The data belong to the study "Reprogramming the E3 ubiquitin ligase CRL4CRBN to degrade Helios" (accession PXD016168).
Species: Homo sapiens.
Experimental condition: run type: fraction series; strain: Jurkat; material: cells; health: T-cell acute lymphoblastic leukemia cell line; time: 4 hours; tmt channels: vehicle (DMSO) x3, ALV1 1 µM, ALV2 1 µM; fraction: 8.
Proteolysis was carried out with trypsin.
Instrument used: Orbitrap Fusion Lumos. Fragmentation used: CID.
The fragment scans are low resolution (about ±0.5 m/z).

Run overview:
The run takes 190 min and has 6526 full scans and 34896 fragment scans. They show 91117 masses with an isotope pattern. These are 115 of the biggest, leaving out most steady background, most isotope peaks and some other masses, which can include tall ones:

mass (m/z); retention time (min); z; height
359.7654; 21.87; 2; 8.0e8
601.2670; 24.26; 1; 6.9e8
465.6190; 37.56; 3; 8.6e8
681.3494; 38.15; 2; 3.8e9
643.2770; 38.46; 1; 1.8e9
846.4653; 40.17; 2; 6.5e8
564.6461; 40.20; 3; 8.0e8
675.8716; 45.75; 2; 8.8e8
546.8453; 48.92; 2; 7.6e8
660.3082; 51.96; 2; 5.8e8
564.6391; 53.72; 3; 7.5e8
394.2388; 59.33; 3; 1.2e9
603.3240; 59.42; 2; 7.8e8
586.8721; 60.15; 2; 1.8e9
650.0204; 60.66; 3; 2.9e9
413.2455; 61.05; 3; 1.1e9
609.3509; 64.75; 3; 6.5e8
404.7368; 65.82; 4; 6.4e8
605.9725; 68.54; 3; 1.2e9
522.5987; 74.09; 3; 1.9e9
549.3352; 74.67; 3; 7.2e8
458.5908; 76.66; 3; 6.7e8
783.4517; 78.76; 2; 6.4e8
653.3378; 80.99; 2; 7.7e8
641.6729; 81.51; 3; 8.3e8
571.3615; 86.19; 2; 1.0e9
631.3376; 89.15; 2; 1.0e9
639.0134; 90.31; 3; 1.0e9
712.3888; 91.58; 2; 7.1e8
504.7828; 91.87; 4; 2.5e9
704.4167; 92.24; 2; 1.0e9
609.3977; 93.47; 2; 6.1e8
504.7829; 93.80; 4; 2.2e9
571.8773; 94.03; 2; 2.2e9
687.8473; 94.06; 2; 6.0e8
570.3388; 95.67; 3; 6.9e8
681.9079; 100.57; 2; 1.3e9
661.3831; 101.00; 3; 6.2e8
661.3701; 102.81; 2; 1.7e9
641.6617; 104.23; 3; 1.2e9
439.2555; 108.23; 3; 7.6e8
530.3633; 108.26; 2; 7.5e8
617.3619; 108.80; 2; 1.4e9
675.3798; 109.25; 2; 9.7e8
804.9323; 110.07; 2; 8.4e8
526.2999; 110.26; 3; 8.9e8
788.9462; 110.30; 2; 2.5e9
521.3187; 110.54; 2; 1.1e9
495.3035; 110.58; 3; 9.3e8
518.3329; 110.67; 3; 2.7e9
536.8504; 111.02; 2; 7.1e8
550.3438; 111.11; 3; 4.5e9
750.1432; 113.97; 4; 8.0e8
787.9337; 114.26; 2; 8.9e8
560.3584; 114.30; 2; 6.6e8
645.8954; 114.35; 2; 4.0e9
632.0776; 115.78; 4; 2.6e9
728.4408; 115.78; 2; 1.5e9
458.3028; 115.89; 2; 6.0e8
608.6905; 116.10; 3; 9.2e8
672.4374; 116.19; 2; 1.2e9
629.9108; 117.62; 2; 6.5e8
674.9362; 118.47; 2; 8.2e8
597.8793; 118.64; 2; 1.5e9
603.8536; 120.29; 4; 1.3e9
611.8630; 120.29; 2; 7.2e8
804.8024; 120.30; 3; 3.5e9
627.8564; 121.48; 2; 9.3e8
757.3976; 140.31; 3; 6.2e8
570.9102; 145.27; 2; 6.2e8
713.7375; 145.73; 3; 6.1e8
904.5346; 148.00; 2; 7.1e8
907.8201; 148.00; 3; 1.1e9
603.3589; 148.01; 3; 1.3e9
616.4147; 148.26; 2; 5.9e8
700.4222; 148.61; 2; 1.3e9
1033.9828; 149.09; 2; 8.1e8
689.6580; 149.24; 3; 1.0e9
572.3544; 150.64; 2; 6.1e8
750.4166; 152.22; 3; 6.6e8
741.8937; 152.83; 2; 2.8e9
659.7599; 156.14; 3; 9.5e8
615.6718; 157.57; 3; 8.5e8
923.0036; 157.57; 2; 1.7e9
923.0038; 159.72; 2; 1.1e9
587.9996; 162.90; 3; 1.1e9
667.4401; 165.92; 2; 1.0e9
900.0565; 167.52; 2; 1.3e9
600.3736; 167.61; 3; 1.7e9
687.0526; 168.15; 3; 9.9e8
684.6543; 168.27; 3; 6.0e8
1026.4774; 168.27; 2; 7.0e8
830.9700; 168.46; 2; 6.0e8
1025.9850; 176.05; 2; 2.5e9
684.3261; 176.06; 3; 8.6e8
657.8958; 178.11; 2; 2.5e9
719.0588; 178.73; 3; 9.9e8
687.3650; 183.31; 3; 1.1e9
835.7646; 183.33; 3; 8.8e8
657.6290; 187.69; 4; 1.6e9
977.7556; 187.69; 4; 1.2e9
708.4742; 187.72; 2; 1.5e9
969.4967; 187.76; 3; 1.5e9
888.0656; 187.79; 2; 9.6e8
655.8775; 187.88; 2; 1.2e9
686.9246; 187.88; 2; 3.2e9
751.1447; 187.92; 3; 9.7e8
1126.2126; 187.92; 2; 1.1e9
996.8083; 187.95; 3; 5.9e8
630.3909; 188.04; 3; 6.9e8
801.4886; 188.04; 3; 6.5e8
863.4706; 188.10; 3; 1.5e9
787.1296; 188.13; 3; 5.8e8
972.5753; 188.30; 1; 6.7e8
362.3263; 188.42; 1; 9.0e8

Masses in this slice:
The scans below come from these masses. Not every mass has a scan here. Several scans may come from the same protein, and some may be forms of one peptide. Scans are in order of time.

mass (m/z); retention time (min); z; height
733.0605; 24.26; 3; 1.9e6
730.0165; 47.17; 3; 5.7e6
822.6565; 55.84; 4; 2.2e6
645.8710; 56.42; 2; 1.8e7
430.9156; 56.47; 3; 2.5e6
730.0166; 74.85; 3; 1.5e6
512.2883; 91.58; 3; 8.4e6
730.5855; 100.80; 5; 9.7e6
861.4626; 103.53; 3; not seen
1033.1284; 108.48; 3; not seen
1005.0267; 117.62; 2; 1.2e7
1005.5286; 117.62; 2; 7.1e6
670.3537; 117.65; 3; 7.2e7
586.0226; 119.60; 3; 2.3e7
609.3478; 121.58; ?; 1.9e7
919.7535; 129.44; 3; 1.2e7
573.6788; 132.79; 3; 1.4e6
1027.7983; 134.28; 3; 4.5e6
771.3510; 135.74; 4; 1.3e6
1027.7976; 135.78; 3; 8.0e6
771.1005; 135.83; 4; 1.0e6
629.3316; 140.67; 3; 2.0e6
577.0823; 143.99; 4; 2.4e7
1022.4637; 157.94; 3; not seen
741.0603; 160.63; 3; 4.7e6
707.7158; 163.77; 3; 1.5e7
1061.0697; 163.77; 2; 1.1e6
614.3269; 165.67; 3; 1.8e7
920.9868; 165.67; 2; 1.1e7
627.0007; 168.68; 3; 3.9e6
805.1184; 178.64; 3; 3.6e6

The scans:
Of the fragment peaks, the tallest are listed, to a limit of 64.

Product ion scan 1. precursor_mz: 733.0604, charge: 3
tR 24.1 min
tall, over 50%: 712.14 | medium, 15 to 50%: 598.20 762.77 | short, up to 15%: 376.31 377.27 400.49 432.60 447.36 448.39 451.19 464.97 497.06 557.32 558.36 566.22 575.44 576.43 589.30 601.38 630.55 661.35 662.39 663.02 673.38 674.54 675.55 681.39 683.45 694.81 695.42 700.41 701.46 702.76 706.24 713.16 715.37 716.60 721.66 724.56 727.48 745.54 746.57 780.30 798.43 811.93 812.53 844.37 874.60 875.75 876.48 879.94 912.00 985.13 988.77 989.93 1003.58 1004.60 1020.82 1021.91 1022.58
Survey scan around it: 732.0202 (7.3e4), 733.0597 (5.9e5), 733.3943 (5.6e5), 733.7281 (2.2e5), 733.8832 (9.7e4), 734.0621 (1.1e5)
Possible peptides:
- (tmt)-K(tmt)M(ox)EESDEEAVQAK(tmt) | 0.99
From: Lysine-specific demethylase 2A (KDM2A, Q9Y2K7)
Fragment matches:
376.31  y1
377.27  y1 iso1
447.36  y2
448.39  y2 iso1
558.36  y3-NH3
575.44  y3
576.43  y3 iso1
598.20  b6^2
674.54  y4
675.55  y4 iso1
745.54  y5
746.57  y5 iso1
762.77  b9^2
811.93  b10^2
874.60  y6
1003.58  y7

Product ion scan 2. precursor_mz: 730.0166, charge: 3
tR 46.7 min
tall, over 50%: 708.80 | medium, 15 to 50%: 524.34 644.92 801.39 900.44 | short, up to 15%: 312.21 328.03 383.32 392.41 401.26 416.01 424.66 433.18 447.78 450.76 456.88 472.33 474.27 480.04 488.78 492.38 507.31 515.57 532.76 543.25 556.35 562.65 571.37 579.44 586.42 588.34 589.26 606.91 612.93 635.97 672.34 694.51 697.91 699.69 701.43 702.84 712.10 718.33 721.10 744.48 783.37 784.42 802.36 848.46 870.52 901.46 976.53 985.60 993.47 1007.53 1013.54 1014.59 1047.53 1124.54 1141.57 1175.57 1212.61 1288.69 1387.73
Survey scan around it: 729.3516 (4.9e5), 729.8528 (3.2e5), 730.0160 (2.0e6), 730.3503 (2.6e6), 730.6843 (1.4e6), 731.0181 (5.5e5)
Possible peptides:
- (tmt)-ELNDM(ox)QAQLVEEC(cam)AHR | 0.99
From: Rho-associated protein kinase 1 (ROCK1, Q13464)
Fragment matches:
312.21  y2
383.32  y3
401.26  y6^2
450.76  y7^2
472.33  b2
488.78  b6^2
507.31  y8^2
524.34  b7^2
543.25  y4
571.37  y9^2
586.42  b3
588.34  b8^2
606.91  y10^2
644.92  b9^2
672.34  y5
694.51  b10^2
701.43  b4
783.37  y6-H2O
784.42  y6-NH3
801.39  y6
802.36  y6 iso1
848.46  b5
900.44  y7
901.46  y7 iso1
976.53  b6
1007.53  b15^2
1013.54  y8
1014.59  y8 iso1
1047.53  b7
1124.54  y9-NH3
1141.57  y9
1175.57  b8
1212.61  y10
1288.69  b9
1387.73  b10

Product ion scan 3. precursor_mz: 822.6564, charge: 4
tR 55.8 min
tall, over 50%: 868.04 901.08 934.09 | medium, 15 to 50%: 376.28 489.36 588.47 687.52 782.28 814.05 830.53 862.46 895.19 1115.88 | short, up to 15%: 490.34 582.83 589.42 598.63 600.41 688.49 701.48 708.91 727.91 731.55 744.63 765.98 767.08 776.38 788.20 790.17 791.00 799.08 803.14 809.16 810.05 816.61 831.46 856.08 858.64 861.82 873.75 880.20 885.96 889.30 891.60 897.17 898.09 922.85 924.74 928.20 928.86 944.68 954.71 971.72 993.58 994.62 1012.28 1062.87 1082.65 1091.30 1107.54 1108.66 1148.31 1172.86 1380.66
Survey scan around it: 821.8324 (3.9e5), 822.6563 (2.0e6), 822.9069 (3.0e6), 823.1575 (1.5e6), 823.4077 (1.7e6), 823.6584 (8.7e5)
Possible peptides:
- (tmt)-EQLTEYNGTDNC(cam)TAHEHNQEVVLK(tmt) | 0.99
From: G kinase-anchoring protein 1 (GKAP1, Q5VSY0)
Fragment matches:
376.28  y1
489.36  y2
490.34  y2 iso1
582.83  b8^2
588.47  y3
589.42  y3 iso1
600.41  b3
687.52  y4
688.49  y4 iso1
701.48  b4
731.55  y10^2
782.28  b18^3
816.61  y5
830.53  b5
831.46  b5 iso1
868.04  b20^3
901.08  b21^3
934.09  b22^3
944.68  y6
954.71  y14^2
993.58  b6
994.62  b6 iso1
1012.28  y15^2
1091.30  y17^2
1107.54  b7
1108.66  b7 iso1
1115.88  b17^2
1148.31  y18^2
1380.66  b10

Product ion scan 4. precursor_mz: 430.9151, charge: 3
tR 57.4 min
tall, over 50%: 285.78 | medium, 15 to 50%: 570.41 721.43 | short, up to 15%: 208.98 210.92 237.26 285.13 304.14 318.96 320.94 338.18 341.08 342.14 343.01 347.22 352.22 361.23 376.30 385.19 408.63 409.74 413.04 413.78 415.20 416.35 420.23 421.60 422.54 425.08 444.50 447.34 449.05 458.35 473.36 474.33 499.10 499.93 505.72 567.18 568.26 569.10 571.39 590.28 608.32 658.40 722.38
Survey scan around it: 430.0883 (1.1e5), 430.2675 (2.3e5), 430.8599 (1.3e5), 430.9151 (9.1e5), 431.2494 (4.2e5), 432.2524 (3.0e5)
Possible peptides:
- (tmt)-MC(cam)SIPPK(tmt) | 0.98
From: Calcium-regulated heat-stable protein 1 (CARHSP1, Q9Y2V2)
Fragment matches:
285.78  y3^2
352.22  b4-H2O^2
361.23  b1 or b4^2
376.30  y1
409.74  b5^2
458.35  b6^2
473.36  y2
474.33  y2 iso1
570.41  y3
571.39  y3 iso1
590.28  b3-H2O
608.32  b3
721.43  b4
722.38  b4 iso1

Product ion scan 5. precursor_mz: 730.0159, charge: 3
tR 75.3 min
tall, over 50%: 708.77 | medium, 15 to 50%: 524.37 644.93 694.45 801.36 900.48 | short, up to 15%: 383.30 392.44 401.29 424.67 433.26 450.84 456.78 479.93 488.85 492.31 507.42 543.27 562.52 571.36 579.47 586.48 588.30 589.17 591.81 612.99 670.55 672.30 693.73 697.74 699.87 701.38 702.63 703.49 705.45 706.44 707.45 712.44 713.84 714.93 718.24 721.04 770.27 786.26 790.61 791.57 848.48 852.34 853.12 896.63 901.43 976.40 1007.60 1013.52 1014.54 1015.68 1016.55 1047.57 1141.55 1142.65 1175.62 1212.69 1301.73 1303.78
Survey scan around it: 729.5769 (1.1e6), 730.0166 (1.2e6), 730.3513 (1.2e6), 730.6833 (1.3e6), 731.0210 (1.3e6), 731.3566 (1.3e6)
Same precursor as scan 2, but 29 min later. Shared peaks include that scan's y5, y6, y7, y8, y8^2, y9, y9^2 and y10.
Possible peptides:
- (tmt)-ELNDM(ox)QAQLVEEC(cam)AHR | 0.99
From: Rho-associated protein kinase 1 (ROCK1, Q13464)
Fragment matches:
383.30  y3
488.85  b6^2
507.42  y8^2
524.37  b7^2
543.27  y4
571.36  y9^2
586.48  b3
588.30  b8^2
644.93  b9^2
672.30  y5
694.45  b10^2
701.38  b4
801.36  y6
848.48  b5
900.48  y7
901.43  y7 iso1
976.40  b6
1007.60  b15^2
1013.52  y8
1014.54  y8 iso1
1047.57  b7
1141.55  y9
1142.65  y9 iso1
1175.62  b8
1212.69  y10

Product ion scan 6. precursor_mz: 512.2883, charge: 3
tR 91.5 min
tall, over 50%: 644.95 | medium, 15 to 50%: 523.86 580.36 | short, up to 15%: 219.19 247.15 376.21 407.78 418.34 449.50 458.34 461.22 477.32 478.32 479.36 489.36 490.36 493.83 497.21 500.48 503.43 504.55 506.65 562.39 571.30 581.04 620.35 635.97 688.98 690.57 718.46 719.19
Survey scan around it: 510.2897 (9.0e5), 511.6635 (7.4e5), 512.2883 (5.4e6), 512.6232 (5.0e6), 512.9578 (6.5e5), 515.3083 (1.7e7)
Possible peptides:
- VFELMTSLHTK(tmt) | 0.99
From: Proteasome activator complex subunit 1 (PSME1, Q06323)
Fragment matches:
219.19  a2
247.15  b2
407.78  y5^2
458.34  y6^2
479.36  y10^3
489.36  b4
490.36  b4 iso1
523.86  y7^2
580.36  y8^2 or b10^2
620.35  b5
635.97  y9-H2O^2
644.95  y9^2
718.46  y10^2

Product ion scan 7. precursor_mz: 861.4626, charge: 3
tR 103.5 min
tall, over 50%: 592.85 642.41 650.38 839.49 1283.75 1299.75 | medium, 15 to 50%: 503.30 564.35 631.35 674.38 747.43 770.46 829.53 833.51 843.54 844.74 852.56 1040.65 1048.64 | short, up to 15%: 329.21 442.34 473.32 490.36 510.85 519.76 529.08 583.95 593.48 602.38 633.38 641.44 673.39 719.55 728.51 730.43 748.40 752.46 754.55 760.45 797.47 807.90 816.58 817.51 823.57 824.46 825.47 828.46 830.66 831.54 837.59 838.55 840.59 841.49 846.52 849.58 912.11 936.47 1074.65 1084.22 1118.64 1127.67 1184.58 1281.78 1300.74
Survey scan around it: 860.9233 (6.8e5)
Possible peptides:
- (tmt)-VLSGPSAGSAAGVPGGTGGLSAVSSGPR | 0.90
From: Proline-, glutamic acid- and leucine-rich protein 1 (PELP1, Q8IZL8)
Fragment matches:
442.34  b2
503.30  y5
592.85  b12^2 or y14-H2O^2
602.38  y6
641.44  y15-H2O^2
642.41  b13^2
650.38  y15^2
673.39  y7
728.51  y17^2
752.46  b6-H2O
760.45  y8
770.46  b6
823.57  b7-H2O
846.52  b19-H2O^2
912.11  b20^2
1040.65  b23^2
1084.22  b24^2
1118.64  b25-H2O^2 or y27-H2O^2
1184.58  b12
1283.75  b13
1299.75  y15
1300.74  y15 iso1

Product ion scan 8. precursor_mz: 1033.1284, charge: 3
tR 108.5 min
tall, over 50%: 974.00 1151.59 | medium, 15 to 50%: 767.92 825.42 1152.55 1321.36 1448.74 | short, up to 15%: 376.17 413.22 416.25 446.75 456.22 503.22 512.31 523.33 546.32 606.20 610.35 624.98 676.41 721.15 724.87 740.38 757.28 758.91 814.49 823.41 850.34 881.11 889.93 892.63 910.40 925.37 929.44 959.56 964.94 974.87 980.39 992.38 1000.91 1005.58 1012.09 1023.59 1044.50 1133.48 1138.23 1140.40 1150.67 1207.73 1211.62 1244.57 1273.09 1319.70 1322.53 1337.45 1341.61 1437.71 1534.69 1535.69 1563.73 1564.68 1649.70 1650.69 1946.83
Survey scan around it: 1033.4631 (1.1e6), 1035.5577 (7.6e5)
Possible peptides:
- (tmt)-GEPYM(ox)SIQPAEDPDDYDDGFSM(ox)K(tmt) | 0.99
From: SWI/SNF-related matrix-associated actin-dependent regulator of chromatin subfamily E member 1 (SMARCE1, Q969G3)
Fragment matches:
376.17  y1
416.25  b2
523.33  y2
610.35  y3
676.41  b4
724.87  b11^2
740.38  y4-NH3
767.92  y11^2
814.49  y5
823.41  b5
825.42  y12^2
889.93  y13^2
910.40  b6
929.44  y6
964.94  y15-H2O^2
974.00  y15^2
1005.58  b7-H2O
1023.59  b7
1044.50  y7
1138.23  y18^2
1151.59  b8
1152.55  b8 iso1
1211.62  y19^2
1244.57  b20^2
1319.70  b10
1341.61  y21^2
1437.71  y10
1448.74  b11
1534.69  y11
1535.69  y11 iso1
1563.73  b12
1564.68  b12 iso1
1649.70  y12
1650.69  y12 iso1
1946.83  y15

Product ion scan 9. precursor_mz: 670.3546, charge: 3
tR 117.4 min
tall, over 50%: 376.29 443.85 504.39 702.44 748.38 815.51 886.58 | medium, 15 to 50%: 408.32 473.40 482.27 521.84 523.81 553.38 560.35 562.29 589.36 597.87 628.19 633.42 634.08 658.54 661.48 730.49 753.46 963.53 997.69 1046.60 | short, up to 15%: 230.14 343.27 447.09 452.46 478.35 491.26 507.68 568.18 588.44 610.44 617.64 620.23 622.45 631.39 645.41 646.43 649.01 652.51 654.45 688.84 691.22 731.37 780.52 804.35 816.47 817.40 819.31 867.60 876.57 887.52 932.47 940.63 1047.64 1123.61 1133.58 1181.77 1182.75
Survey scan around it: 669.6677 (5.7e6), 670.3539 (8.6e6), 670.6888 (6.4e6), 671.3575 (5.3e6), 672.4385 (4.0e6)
Possible peptides:
- (tmt)-DMLLLAC(cam)SQDEQK(tmt) | 0.99
From: Rho-associated protein kinase 1 (ROCK1, Q13464)
Fragment matches:
376.29  y1
443.85  b6^2
473.40  y6-H2O^2
482.27  y6^2
504.39  y2
523.81  b7^2
562.29  y7^2
589.36  b3
597.87  y8^2
622.45  b9-H2O^2
631.39  b9^2
633.42  y3
654.45  y9^2
688.84  b10^2
702.44  b4
748.38  y4
753.46  b11^2
815.51  b5
816.47  b5 iso1
817.40  b12^2
876.57  y5
886.58  b6
887.52  b6 iso1
963.53  y6
1046.60  b7
1047.64  b7 iso1
1123.61  y7
1133.58  b8

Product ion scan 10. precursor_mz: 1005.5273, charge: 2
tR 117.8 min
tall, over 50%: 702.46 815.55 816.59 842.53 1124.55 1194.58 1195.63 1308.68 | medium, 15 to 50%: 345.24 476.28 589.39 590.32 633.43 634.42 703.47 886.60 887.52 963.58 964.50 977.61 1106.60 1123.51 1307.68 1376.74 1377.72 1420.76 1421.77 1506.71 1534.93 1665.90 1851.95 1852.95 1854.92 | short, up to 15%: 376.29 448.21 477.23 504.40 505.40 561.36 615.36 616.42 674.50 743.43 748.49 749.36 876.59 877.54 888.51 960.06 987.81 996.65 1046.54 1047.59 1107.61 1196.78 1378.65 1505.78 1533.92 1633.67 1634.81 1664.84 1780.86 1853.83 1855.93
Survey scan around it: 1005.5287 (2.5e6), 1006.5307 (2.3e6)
Possible peptides:
- (tmt)-DMLLLAC(cam)SQDEQK(tmt) via the M+1 peak | 0.98
From: Rho-associated protein kinase 1 (ROCK1, Q13464)
Fragment matches:
345.24  b1
376.29  y1
448.21  a2
476.28  b2
477.23  b2 iso1
504.40  y2
561.36  a3
589.39  b3
615.36  y3-H2O
633.43  y3
634.42  y3 iso1
674.50  a4
702.46  b4
703.47  b4 iso1
748.49  y4
815.55  b5
876.59  y5
886.60  b6
963.58  y6
1046.54  b7
1106.60  y7-NH3
1107.61  y7-NH3 iso1
1123.51  y7
1194.58  y8
1307.68  y9
1376.74  b10
1420.76  y10
1505.78  b11
1533.92  y11
1633.67  b12
1664.84  y12

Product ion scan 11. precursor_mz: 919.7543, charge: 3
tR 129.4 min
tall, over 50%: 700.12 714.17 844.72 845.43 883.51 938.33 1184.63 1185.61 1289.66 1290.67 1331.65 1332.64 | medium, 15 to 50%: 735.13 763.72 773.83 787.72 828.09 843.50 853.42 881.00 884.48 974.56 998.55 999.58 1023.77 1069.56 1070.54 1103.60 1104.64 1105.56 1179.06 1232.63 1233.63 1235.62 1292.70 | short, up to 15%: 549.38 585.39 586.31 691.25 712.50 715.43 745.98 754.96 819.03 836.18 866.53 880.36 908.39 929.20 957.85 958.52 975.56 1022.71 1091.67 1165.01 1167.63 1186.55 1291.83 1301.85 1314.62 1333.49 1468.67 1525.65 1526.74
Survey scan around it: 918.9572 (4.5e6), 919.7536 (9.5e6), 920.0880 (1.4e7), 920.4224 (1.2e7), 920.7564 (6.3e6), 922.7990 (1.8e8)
Possible peptides:
- (tmt)-NLQEEMEEGHFDADGNYFLNR | 0.99
From: CD2 antigen cytoplasmic tail-binding protein 2 (CD2BP2, O95400)
Fragment matches:
549.38  y4
585.39  b3
712.50  y5
714.17  b10^2
735.13  y12^2
763.72  y13^2
787.72  b11^2
819.03  y14-H2O^2
828.09  y14^2
836.18  b12-H2O^2
843.50  b5
844.72  b12^2
866.53  y7-NH3
880.36  b13^2
883.51  y7
884.48  y7 iso1
929.20  b14-H2O^2
938.33  b14^2
974.56  b6
975.56  b6 iso1
998.55  y8
999.58  y8 iso1
1022.71  y17^2
1023.77  b16^2
1069.56  y9
1070.54  y9 iso1
1103.60  b7
1104.64  b7 iso1
1167.63  y10-NH3
1184.63  y10
1185.61  y10 iso1
1232.63  b8
1233.63  b8 iso1
1289.66  b9
1290.67  b9 iso1
1314.62  y11-NH3
1331.65  y11
1332.64  y11 iso1
1468.67  y12
1525.65  y13

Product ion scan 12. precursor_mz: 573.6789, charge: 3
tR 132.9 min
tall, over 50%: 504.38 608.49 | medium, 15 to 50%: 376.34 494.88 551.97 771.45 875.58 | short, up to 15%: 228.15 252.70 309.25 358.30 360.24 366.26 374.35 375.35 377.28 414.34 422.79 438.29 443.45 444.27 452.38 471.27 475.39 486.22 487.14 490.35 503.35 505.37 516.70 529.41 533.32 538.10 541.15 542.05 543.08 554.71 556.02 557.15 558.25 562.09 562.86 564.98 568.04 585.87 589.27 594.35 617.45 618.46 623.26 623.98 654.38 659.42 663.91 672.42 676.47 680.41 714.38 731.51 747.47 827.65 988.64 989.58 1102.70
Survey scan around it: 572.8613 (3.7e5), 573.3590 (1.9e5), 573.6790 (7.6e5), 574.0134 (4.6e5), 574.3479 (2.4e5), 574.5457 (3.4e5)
Possible peptides:
- (tmt)-FLQEQLNIQK(tmt) | 0.99
From: Centrosomal protein of 295 kDa (CEP295, Q9C0D2)
Fragment matches:
252.70  y2^2
358.30  y1-H2O
366.26  y4^2
376.34  y1
422.79  y5^2
438.29  b5^2
490.35  b2
494.88  b6^2
504.38  y2
505.37  y2 iso1
568.04  prec-H2O^3
608.49  b8^2
617.45  y3
731.51  y4
747.47  b4
875.58  b5
988.64  b6
989.58  b6 iso1
1102.70  b7

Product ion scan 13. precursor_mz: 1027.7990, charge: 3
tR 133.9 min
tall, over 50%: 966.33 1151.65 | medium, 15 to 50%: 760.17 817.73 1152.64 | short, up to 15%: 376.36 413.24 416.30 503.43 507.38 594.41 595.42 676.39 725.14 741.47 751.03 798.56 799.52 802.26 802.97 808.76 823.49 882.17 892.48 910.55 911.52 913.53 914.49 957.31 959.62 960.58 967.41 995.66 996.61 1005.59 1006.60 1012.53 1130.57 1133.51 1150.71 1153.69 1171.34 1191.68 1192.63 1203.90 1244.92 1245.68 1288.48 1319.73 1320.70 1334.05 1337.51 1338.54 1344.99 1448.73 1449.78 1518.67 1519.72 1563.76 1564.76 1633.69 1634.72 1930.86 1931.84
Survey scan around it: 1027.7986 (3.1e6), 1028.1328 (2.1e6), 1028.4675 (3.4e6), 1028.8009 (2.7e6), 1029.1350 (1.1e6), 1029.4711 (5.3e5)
Relative to scan 8, the neutral mass is about 15.99 Da lighter. The peaks in common include scan 8's b5, b6, b8, b10, b11, b12, b20^2 and y1. Moved by the same mass: that scan's y2 to 507.38, y3 to 594.41, y5 to 798.56, y6 to 913.53, y11 to 1518.67.
Possible peptides:
- (tmt)-GEPYM(ox)SIQPAEDPDDYDDGFSMK(tmt) | 0.99
From: SWI/SNF-related matrix-associated actin-dependent regulator of chromatin subfamily E member 1 (SMARCE1, Q969G3)
Fragment matches:
376.36  y1
416.30  b2
507.38  y2
594.41  y3
595.42  y3 iso1
676.39  b4
741.47  y4
760.17  y11^2
798.56  y5
799.52  y5 iso1
817.73  y12^2
823.49  b5
882.17  y13^2
892.48  b6-H2O
910.55  b6
911.52  b6 iso1
913.53  y6
914.49  y6 iso1
957.31  y15-H2O^2 or y15-NH3^2
966.33  y15^2
995.66  a7
1005.59  b7-H2O
1006.60  b7-H2O iso1
1151.65  b8
1152.64  b8 iso1
1191.68  y8
1192.63  y8 iso1
1244.92  b20^2
1319.73  b10
1320.70  b10 iso1
1448.73  b11
1449.78  b11 iso1
1518.67  y11
1519.72  y11 iso1
1563.76  b12
1564.76  b12 iso1
1633.69  y12
1634.72  y12 iso1
1930.86  y15
1931.84  y15 iso1

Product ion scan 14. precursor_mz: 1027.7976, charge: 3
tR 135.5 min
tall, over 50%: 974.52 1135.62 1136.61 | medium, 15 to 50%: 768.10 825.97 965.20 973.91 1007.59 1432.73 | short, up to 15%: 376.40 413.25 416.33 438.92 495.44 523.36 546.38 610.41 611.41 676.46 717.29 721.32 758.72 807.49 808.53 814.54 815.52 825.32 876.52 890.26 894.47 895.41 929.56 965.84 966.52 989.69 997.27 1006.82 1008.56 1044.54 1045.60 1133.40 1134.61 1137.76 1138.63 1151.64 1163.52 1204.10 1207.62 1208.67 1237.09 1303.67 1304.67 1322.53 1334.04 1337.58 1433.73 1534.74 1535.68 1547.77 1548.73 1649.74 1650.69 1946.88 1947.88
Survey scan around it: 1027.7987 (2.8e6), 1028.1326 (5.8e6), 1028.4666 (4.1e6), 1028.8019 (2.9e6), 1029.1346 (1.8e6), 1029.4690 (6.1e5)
Same precursor as scan 13, but 2 min later. A modification may sit on another residue here, which would move the fragments between the two sites. Shared peaks include that scan's b2, b4 and y1.
Possible peptides:
- (tmt)-GEPYMSIQPAEDPDDYDDGFSM(ox)K(tmt) | 0.99
From: SWI/SNF-related matrix-associated actin-dependent regulator of chromatin subfamily E member 1 (SMARCE1, Q969G3)
Fragment matches:
376.40  y1
416.33  b2
523.36  y2
610.41  y3
611.41  y3 iso1
676.46  b4
768.10  y11^2
807.49  b5
808.53  b5 iso1
814.54  y5
815.52  y5 iso1
825.32  y12^2
876.52  b6-H2O
890.26  y13^2
894.47  b6
895.41  b6 iso1
929.56  y6
965.20  y15-H2O^2
973.91  y15^2
1007.59  b7
1008.56  b7 iso1
1044.54  y7
1045.60  y7 iso1
1134.61  b18^2
1135.62  b8
1136.61  b8 iso1
1207.62  y8
1208.67  y8 iso1
1303.67  b10
1322.53  y9
1432.73  b11
1433.73  b11 iso1
1534.74  y11
1535.68  y11 iso1
1547.77  b12
1548.73  b12 iso1
1649.74  y12
1650.69  y12 iso1
1946.88  y15

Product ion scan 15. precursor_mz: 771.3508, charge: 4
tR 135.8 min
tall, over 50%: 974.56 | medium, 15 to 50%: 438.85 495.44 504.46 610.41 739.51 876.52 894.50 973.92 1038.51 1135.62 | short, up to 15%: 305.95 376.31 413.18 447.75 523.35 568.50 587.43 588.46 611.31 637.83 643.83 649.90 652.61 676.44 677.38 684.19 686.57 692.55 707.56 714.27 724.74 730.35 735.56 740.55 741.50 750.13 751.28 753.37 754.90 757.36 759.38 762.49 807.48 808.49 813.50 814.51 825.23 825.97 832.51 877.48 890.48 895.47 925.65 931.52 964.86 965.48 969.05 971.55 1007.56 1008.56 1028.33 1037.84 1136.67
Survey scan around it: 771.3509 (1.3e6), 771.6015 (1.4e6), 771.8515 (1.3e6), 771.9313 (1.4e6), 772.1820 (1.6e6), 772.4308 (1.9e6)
Possible peptides:
- (tmt)-GEPYMSIQPAEDPDDYDDGFSM(ox)K(tmt) via the M+1 peak | 0.99
From: SWI/SNF-related matrix-associated actin-dependent regulator of chromatin subfamily E member 1 (SMARCE1, Q969G3)
Fragment matches:
376.31  y1
495.44  b3-H2O or b7-H2O^2
504.46  b7^2
523.35  y2
610.41  y3
611.31  y3 iso1
676.44  b4
677.38  b4 iso1
739.51  y4-H2O
740.55  y4-H2O iso1
757.36  y4
807.48  b5
808.49  b5 iso1
814.51  y5
876.52  b6-H2O
877.48  b6-H2O iso1
894.50  b6
895.47  b6 iso1
925.65  y14^2
973.92  y15^2
1007.56  b7
1008.56  b7 iso1
1135.62  b8
1136.67  b8 iso1

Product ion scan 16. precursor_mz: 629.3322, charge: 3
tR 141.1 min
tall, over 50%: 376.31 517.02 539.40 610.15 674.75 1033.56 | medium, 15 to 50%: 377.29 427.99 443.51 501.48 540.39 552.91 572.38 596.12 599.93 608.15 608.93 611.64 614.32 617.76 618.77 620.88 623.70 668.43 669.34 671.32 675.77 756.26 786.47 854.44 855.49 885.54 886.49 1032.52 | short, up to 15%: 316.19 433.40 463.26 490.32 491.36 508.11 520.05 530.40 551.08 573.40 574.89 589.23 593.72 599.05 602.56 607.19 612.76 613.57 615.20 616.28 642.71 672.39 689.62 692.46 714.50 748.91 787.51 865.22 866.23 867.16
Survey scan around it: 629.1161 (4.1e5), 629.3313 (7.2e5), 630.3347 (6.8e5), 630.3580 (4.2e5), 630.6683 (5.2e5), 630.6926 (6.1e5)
Possible peptides:
- (tmt)-GDGLVDVM(ox)WEYK(tmt) | 0.99
From: CD2 antigen cytoplasmic tail-binding protein 2 (CD2BP2, O95400)
Fragment matches:
376.31  y1
377.29  y1 iso1
427.99  y4^2
443.51  b7^2
501.48  y5^2
517.02  b8^2
539.40  y2
540.39  y2 iso1
551.08  y6^2
572.38  b4
610.15  b9^2
623.70  prec-H2O^3
668.43  y3
669.34  y3 iso1
674.75  b10^2
714.50  y9^2
756.26  b11^2
786.47  b6
787.51  b6 iso1
854.44  y4
885.54  b7
1032.52  b8

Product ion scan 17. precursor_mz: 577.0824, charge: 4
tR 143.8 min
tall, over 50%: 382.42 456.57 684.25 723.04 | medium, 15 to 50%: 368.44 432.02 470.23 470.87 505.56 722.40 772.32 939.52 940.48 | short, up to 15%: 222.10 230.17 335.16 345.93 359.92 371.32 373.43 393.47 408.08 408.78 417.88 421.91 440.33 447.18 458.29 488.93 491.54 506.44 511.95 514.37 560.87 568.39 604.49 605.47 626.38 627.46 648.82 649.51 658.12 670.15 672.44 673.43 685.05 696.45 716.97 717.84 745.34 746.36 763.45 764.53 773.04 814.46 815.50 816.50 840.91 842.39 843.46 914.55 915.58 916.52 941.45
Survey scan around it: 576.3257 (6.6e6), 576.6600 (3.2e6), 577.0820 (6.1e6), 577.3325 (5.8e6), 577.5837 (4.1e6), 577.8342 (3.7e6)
Possible peptides:
- (tmt)-PLWHVFK(tmt)PPPALEC(cam)R | 0.99
From: Rho-associated protein kinase 1 (ROCK1, Q13464)
Fragment matches:
335.16  y2
382.42  b4^2
421.91  y7^2
432.02  b5^2
440.33  b2
447.18  y3-NH3
456.57  b7^3
470.23  y8^2
488.93  b8^3
505.56  b6^2
560.87  y12^3
626.38  b3
627.46  b3 iso1
648.82  y9^2
658.12  b13^3
684.25  b7^2
722.40  y10^2
763.45  b4
772.32  y11^2
842.39  y7
939.52  y8

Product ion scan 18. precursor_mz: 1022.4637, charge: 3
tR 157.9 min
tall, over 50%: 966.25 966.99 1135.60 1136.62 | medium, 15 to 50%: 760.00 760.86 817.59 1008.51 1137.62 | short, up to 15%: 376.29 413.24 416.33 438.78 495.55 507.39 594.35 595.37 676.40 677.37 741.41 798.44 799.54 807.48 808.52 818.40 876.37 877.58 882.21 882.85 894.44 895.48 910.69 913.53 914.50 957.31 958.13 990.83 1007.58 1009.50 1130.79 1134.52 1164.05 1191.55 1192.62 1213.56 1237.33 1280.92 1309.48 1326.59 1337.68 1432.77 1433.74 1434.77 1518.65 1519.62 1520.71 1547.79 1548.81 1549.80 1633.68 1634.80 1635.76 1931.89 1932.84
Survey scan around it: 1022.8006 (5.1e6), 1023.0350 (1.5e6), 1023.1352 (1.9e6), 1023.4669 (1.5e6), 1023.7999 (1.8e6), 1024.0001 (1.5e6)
Against scan 14, this peptide measures about 16.00 Da lighter. Recurring here: that scan's b5, b6, b7, b8, b11, b12, b18^2 and y1. Shifted by that mass: scan 14's y2 to 507.39, y3 to 594.35, y5 to 798.44, y6 to 913.53, y8 to 1191.55.
Possible peptides:
- (tmt)-GEPYMSIQPAEDPDDYDDGFSMK(tmt) | 0.99
From: SWI/SNF-related matrix-associated actin-dependent regulator of chromatin subfamily E member 1 (SMARCE1, Q969G3)
Fragment matches:
376.29  y1
416.33  b2
507.39  y2
594.35  y3
676.40  b4
741.41  y4
760.00  y11^2
798.44  y5
799.54  y5 iso1
807.48  b5
808.52  y12-H2O^2
817.59  y12^2
876.37  b6-H2O
882.21  y13^2
894.44  b6
913.53  y6
914.50  y6 iso1
966.25  y15^2
1007.58  b7
1134.52  b18^2
1135.60  b8
1191.55  y8
1192.62  y8 iso1
1432.77  b11
1433.74  b11 iso1
1518.65  y11
1547.79  b12
1633.68  y12

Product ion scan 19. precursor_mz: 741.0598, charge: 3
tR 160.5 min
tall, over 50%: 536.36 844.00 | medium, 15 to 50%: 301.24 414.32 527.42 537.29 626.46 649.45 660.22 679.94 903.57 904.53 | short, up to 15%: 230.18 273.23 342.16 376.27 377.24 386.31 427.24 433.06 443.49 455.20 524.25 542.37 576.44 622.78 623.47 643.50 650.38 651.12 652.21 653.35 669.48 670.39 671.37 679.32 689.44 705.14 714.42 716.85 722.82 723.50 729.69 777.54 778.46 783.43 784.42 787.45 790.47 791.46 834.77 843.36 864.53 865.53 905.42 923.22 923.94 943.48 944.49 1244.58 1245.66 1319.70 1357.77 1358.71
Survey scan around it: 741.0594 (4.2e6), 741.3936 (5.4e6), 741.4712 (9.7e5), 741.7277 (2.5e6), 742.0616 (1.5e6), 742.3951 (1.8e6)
Possible peptides:
- (tmt)-C(cam)ADLTLPEDISQLC(cam)K(tmt) | 0.99
From: TBC domain-containing protein kinase-like protein (TBCK, Q8TEA7)
Fragment matches:
376.27  y1
377.24  y1 iso1
536.36  y2
537.29  y2 iso1
576.44  b3
622.78  b9^2
649.45  y3
650.38  y3 iso1
660.22  y9^2
670.39  b10-H2O^2
679.32  b10^2
689.44  b4
722.82  b11^2
777.54  y4
790.47  b5
791.46  b5 iso1
843.36  b13^2
864.53  y5
865.53  y5 iso1
903.57  b6
904.53  b6 iso1
1244.58  b9
1357.77  b10

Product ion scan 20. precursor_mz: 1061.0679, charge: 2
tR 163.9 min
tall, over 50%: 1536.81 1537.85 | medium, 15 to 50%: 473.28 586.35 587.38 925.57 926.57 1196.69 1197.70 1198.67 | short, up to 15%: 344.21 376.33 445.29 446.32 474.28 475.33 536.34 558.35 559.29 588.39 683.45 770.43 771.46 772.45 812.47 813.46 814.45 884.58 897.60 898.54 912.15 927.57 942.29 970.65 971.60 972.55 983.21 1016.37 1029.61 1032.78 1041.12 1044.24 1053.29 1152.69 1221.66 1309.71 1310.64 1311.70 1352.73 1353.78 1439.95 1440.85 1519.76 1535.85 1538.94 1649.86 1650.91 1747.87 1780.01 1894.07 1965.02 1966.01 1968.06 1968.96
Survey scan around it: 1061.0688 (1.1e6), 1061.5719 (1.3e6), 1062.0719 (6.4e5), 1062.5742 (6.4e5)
Possible peptides:
- (tmt)-NEIPEIPESISFC(cam)K(tmt) | 0.99
From: Leucine-rich repeat-containing protein 1 (LRRC1, Q9BTT6)
Fragment matches:
344.21  b1
376.33  y1
445.29  a2
473.28  b2
474.28  b2 iso1
536.34  y2
558.35  a3
586.35  b3
770.43  y4
812.47  b5
897.60  a6
925.57  b6
970.65  y6
1196.69  y8
1221.66  b9-NH3
1309.71  y9
1535.85  y11

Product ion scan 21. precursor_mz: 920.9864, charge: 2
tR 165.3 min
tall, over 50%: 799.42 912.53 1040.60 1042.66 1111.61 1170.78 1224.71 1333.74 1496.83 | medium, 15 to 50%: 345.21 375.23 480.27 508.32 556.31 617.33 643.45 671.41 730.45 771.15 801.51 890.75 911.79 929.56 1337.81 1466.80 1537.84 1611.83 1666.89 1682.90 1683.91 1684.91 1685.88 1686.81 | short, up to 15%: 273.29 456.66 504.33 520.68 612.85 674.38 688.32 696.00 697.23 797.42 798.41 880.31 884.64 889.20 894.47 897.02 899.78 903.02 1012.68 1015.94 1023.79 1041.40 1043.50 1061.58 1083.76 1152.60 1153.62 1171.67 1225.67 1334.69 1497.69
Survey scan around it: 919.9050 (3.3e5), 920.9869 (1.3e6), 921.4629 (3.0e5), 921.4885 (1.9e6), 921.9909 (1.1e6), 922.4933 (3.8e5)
Possible peptides:
- (tmt)-DYYQLQAILEAER | 0.99
From: Rho-associated protein kinase 1 (ROCK1, Q13464)
Fragment matches:
345.21  b1
375.23  y3
480.27  a2
504.33  y4
508.32  b2
617.33  y5
643.45  a3
671.41  b3
730.45  y6
799.42  b4
801.51  y7
884.64  a5
894.47  b5-H2O
929.56  y8
1012.68  a6
1040.60  b6
1042.66  y9
1043.50  y9 iso1
1083.76  a7
1111.61  b7
1152.60  y10-H2O
1153.62  y10-NH3
1170.78  y10
1171.67  y10 iso1
1224.71  b8
1225.67  b8 iso1
1333.74  y11
1334.69  y11 iso1
1337.81  b9
1466.80  b10
1496.83  y12
1497.69  y12 iso1
1537.84  b11
1666.89  b12

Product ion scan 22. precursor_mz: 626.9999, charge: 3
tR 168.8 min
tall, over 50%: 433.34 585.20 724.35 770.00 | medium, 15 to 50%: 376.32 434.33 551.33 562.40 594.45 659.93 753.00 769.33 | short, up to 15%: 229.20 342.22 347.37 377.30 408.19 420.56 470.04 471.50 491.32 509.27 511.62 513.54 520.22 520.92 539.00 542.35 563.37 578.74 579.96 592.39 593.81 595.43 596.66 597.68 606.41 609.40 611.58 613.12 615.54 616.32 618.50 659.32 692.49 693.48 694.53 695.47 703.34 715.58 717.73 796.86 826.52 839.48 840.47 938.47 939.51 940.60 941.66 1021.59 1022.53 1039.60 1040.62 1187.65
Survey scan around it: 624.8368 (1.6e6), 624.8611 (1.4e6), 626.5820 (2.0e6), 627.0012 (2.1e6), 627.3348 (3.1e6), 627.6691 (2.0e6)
Possible peptides:
- (tmt)-YNANFVTFMEGK(tmt) | 0.99
From: Lysine-specific demethylase 2A (KDM2A, Q9Y2K7)
Fragment matches:
376.32  y1
377.30  y1 iso1
433.34  y2
434.33  y2 iso1
471.50  y6^2
520.92  y7^2
562.40  y3
563.37  y3 iso1
593.81  b8^2
659.32  b9^2
692.49  b4
693.48  y4
724.35  b10^2
839.48  b5
840.47  y5
938.47  b6
1021.59  b7-H2O
1039.60  b7
1040.62  y7
1187.65  y8

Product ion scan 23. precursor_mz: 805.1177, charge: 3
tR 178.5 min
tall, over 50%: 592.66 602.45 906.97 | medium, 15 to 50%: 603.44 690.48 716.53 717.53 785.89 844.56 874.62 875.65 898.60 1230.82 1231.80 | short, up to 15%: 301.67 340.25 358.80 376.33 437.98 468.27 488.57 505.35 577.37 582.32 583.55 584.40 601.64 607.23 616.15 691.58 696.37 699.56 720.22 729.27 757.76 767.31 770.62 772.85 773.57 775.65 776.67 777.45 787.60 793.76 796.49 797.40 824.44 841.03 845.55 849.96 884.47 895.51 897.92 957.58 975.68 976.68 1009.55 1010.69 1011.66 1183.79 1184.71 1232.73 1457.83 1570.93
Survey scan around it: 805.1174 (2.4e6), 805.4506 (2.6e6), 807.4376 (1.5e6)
Possible peptides:
- (tmt)-ALYLIATN(-nh3)GTPELQNPEK(tmt) | 0.70
From: Serine/threonine-protein kinase PAK 2 (PAK2, Q13177) (or a close relative), if the peptide is right
Fragment matches:
358.80  y4^2
376.33  y1
505.35  y2
577.37  b3
592.66  y8^2
602.45  y3
603.44  y3 iso1
616.15  b10^2
690.48  b4
691.58  b4 iso1
699.56  y4-NH3
716.53  y4
717.53  y4 iso1
729.27  b12^2
770.62  y12^2
775.65  a5
776.67  b13-H2O^2
785.89  b13^2
844.56  y5
845.55  y5 iso1
874.62  b6
875.65  b6 iso1
906.97  b15^2
975.68  b7
1010.69  b17-H2O^2
1183.79  y8
1230.82  b10

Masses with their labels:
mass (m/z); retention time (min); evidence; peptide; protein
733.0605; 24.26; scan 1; (tmt)-K(tmt)M(ox)EESDEEAVQAK(tmt); KDM2A
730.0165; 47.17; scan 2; (tmt)-ELNDM(ox)QAQLVEEC(cam)AHR; ROCK1
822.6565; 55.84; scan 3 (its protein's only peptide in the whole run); (tmt)-EQLTEYNGTDNC(cam)TAHEHNQEVVLK(tmt); GKAP1 (rests on one peptide)
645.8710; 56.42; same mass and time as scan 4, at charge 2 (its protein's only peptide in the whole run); (tmt)-MC(cam)SIPPK(tmt); CARHSP1 (rests on one peptide)
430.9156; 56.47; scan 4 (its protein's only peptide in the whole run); (tmt)-MC(cam)SIPPK(tmt); CARHSP1 (rests on one peptide)
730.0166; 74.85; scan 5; (tmt)-ELNDM(ox)QAQLVEEC(cam)AHR; ROCK1
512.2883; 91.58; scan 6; VFELMTSLHTK(tmt); PSME1
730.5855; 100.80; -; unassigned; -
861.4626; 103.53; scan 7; (tmt)-VLSGPSAGSAAGVPGGTGGLSAVSSGPR; PELP1
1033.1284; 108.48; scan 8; (tmt)-GEPYM(ox)SIQPAEDPDDYDDGFSM(ox)K(tmt); SMARCE1
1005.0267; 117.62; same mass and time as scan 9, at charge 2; (tmt)-DMLLLAC(cam)SQDEQK(tmt); ROCK1
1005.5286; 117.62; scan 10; (tmt)-DMLLLAC(cam)SQDEQK(tmt) via the M+1 peak; ROCK1
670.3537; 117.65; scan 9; (tmt)-DMLLLAC(cam)SQDEQK(tmt); ROCK1
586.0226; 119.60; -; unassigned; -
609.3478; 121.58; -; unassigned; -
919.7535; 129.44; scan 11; (tmt)-NLQEEMEEGHFDADGNYFLNR; CD2BP2
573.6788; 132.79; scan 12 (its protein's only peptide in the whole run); (tmt)-FLQEQLNIQK(tmt); CEP295 (rests on one peptide)
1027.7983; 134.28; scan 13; (tmt)-GEPYM(ox)SIQPAEDPDDYDDGFSMK(tmt); SMARCE1
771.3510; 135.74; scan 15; (tmt)-GEPYMSIQPAEDPDDYDDGFSM(ox)K(tmt) via the M+1 peak; SMARCE1
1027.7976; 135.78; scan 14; (tmt)-GEPYMSIQPAEDPDDYDDGFSM(ox)K(tmt); SMARCE1
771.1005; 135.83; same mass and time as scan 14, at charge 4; (tmt)-GEPYMSIQPAEDPDDYDDGFSM(ox)K(tmt); SMARCE1
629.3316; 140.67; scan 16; (tmt)-GDGLVDVM(ox)WEYK(tmt); CD2BP2
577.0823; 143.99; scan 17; (tmt)-PLWHVFK(tmt)PPPALEC(cam)R; ROCK1
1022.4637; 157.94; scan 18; (tmt)-GEPYMSIQPAEDPDDYDDGFSMK(tmt); SMARCE1
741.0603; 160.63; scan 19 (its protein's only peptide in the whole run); (tmt)-C(cam)ADLTLPEDISQLC(cam)K(tmt); TBCK (rests on one peptide)
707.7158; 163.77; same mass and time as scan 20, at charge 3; (tmt)-NEIPEIPESISFC(cam)K(tmt); LRRC1
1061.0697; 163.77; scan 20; (tmt)-NEIPEIPESISFC(cam)K(tmt); LRRC1
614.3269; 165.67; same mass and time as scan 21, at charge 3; (tmt)-DYYQLQAILEAER; ROCK1
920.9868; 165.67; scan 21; (tmt)-DYYQLQAILEAER; ROCK1
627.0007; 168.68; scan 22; (tmt)-YNANFVTFMEGK(tmt); KDM2A
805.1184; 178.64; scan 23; (tmt)-ALYLIATN(-nh3)GTPELQNPEK(tmt) (uncertain); PAK2 (or a close relative), if the peptide is right

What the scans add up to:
- Scans 1 and 22: 2 peptides of Lysine-specific demethylase 2A (KDM2A, Q9Y2K7). These scans cover residues 49-60 and 688-700 of its 1162 residues.
- Scans 2, 5, 9, 10, 17 and 21: 4 peptides of Rho-associated protein kinase 1 (ROCK1, Q13464). These scans cover residues 602-614, 1058-1073, 1248-1262 and 1294-1306 of its 1354 residues.
- Scans 11 and 16: 2 peptides of CD2 antigen cytoplasmic tail-binding protein 2 (CD2BP2, O95400). These scans cover residues 91-111 and 275-286 of its 341 residues.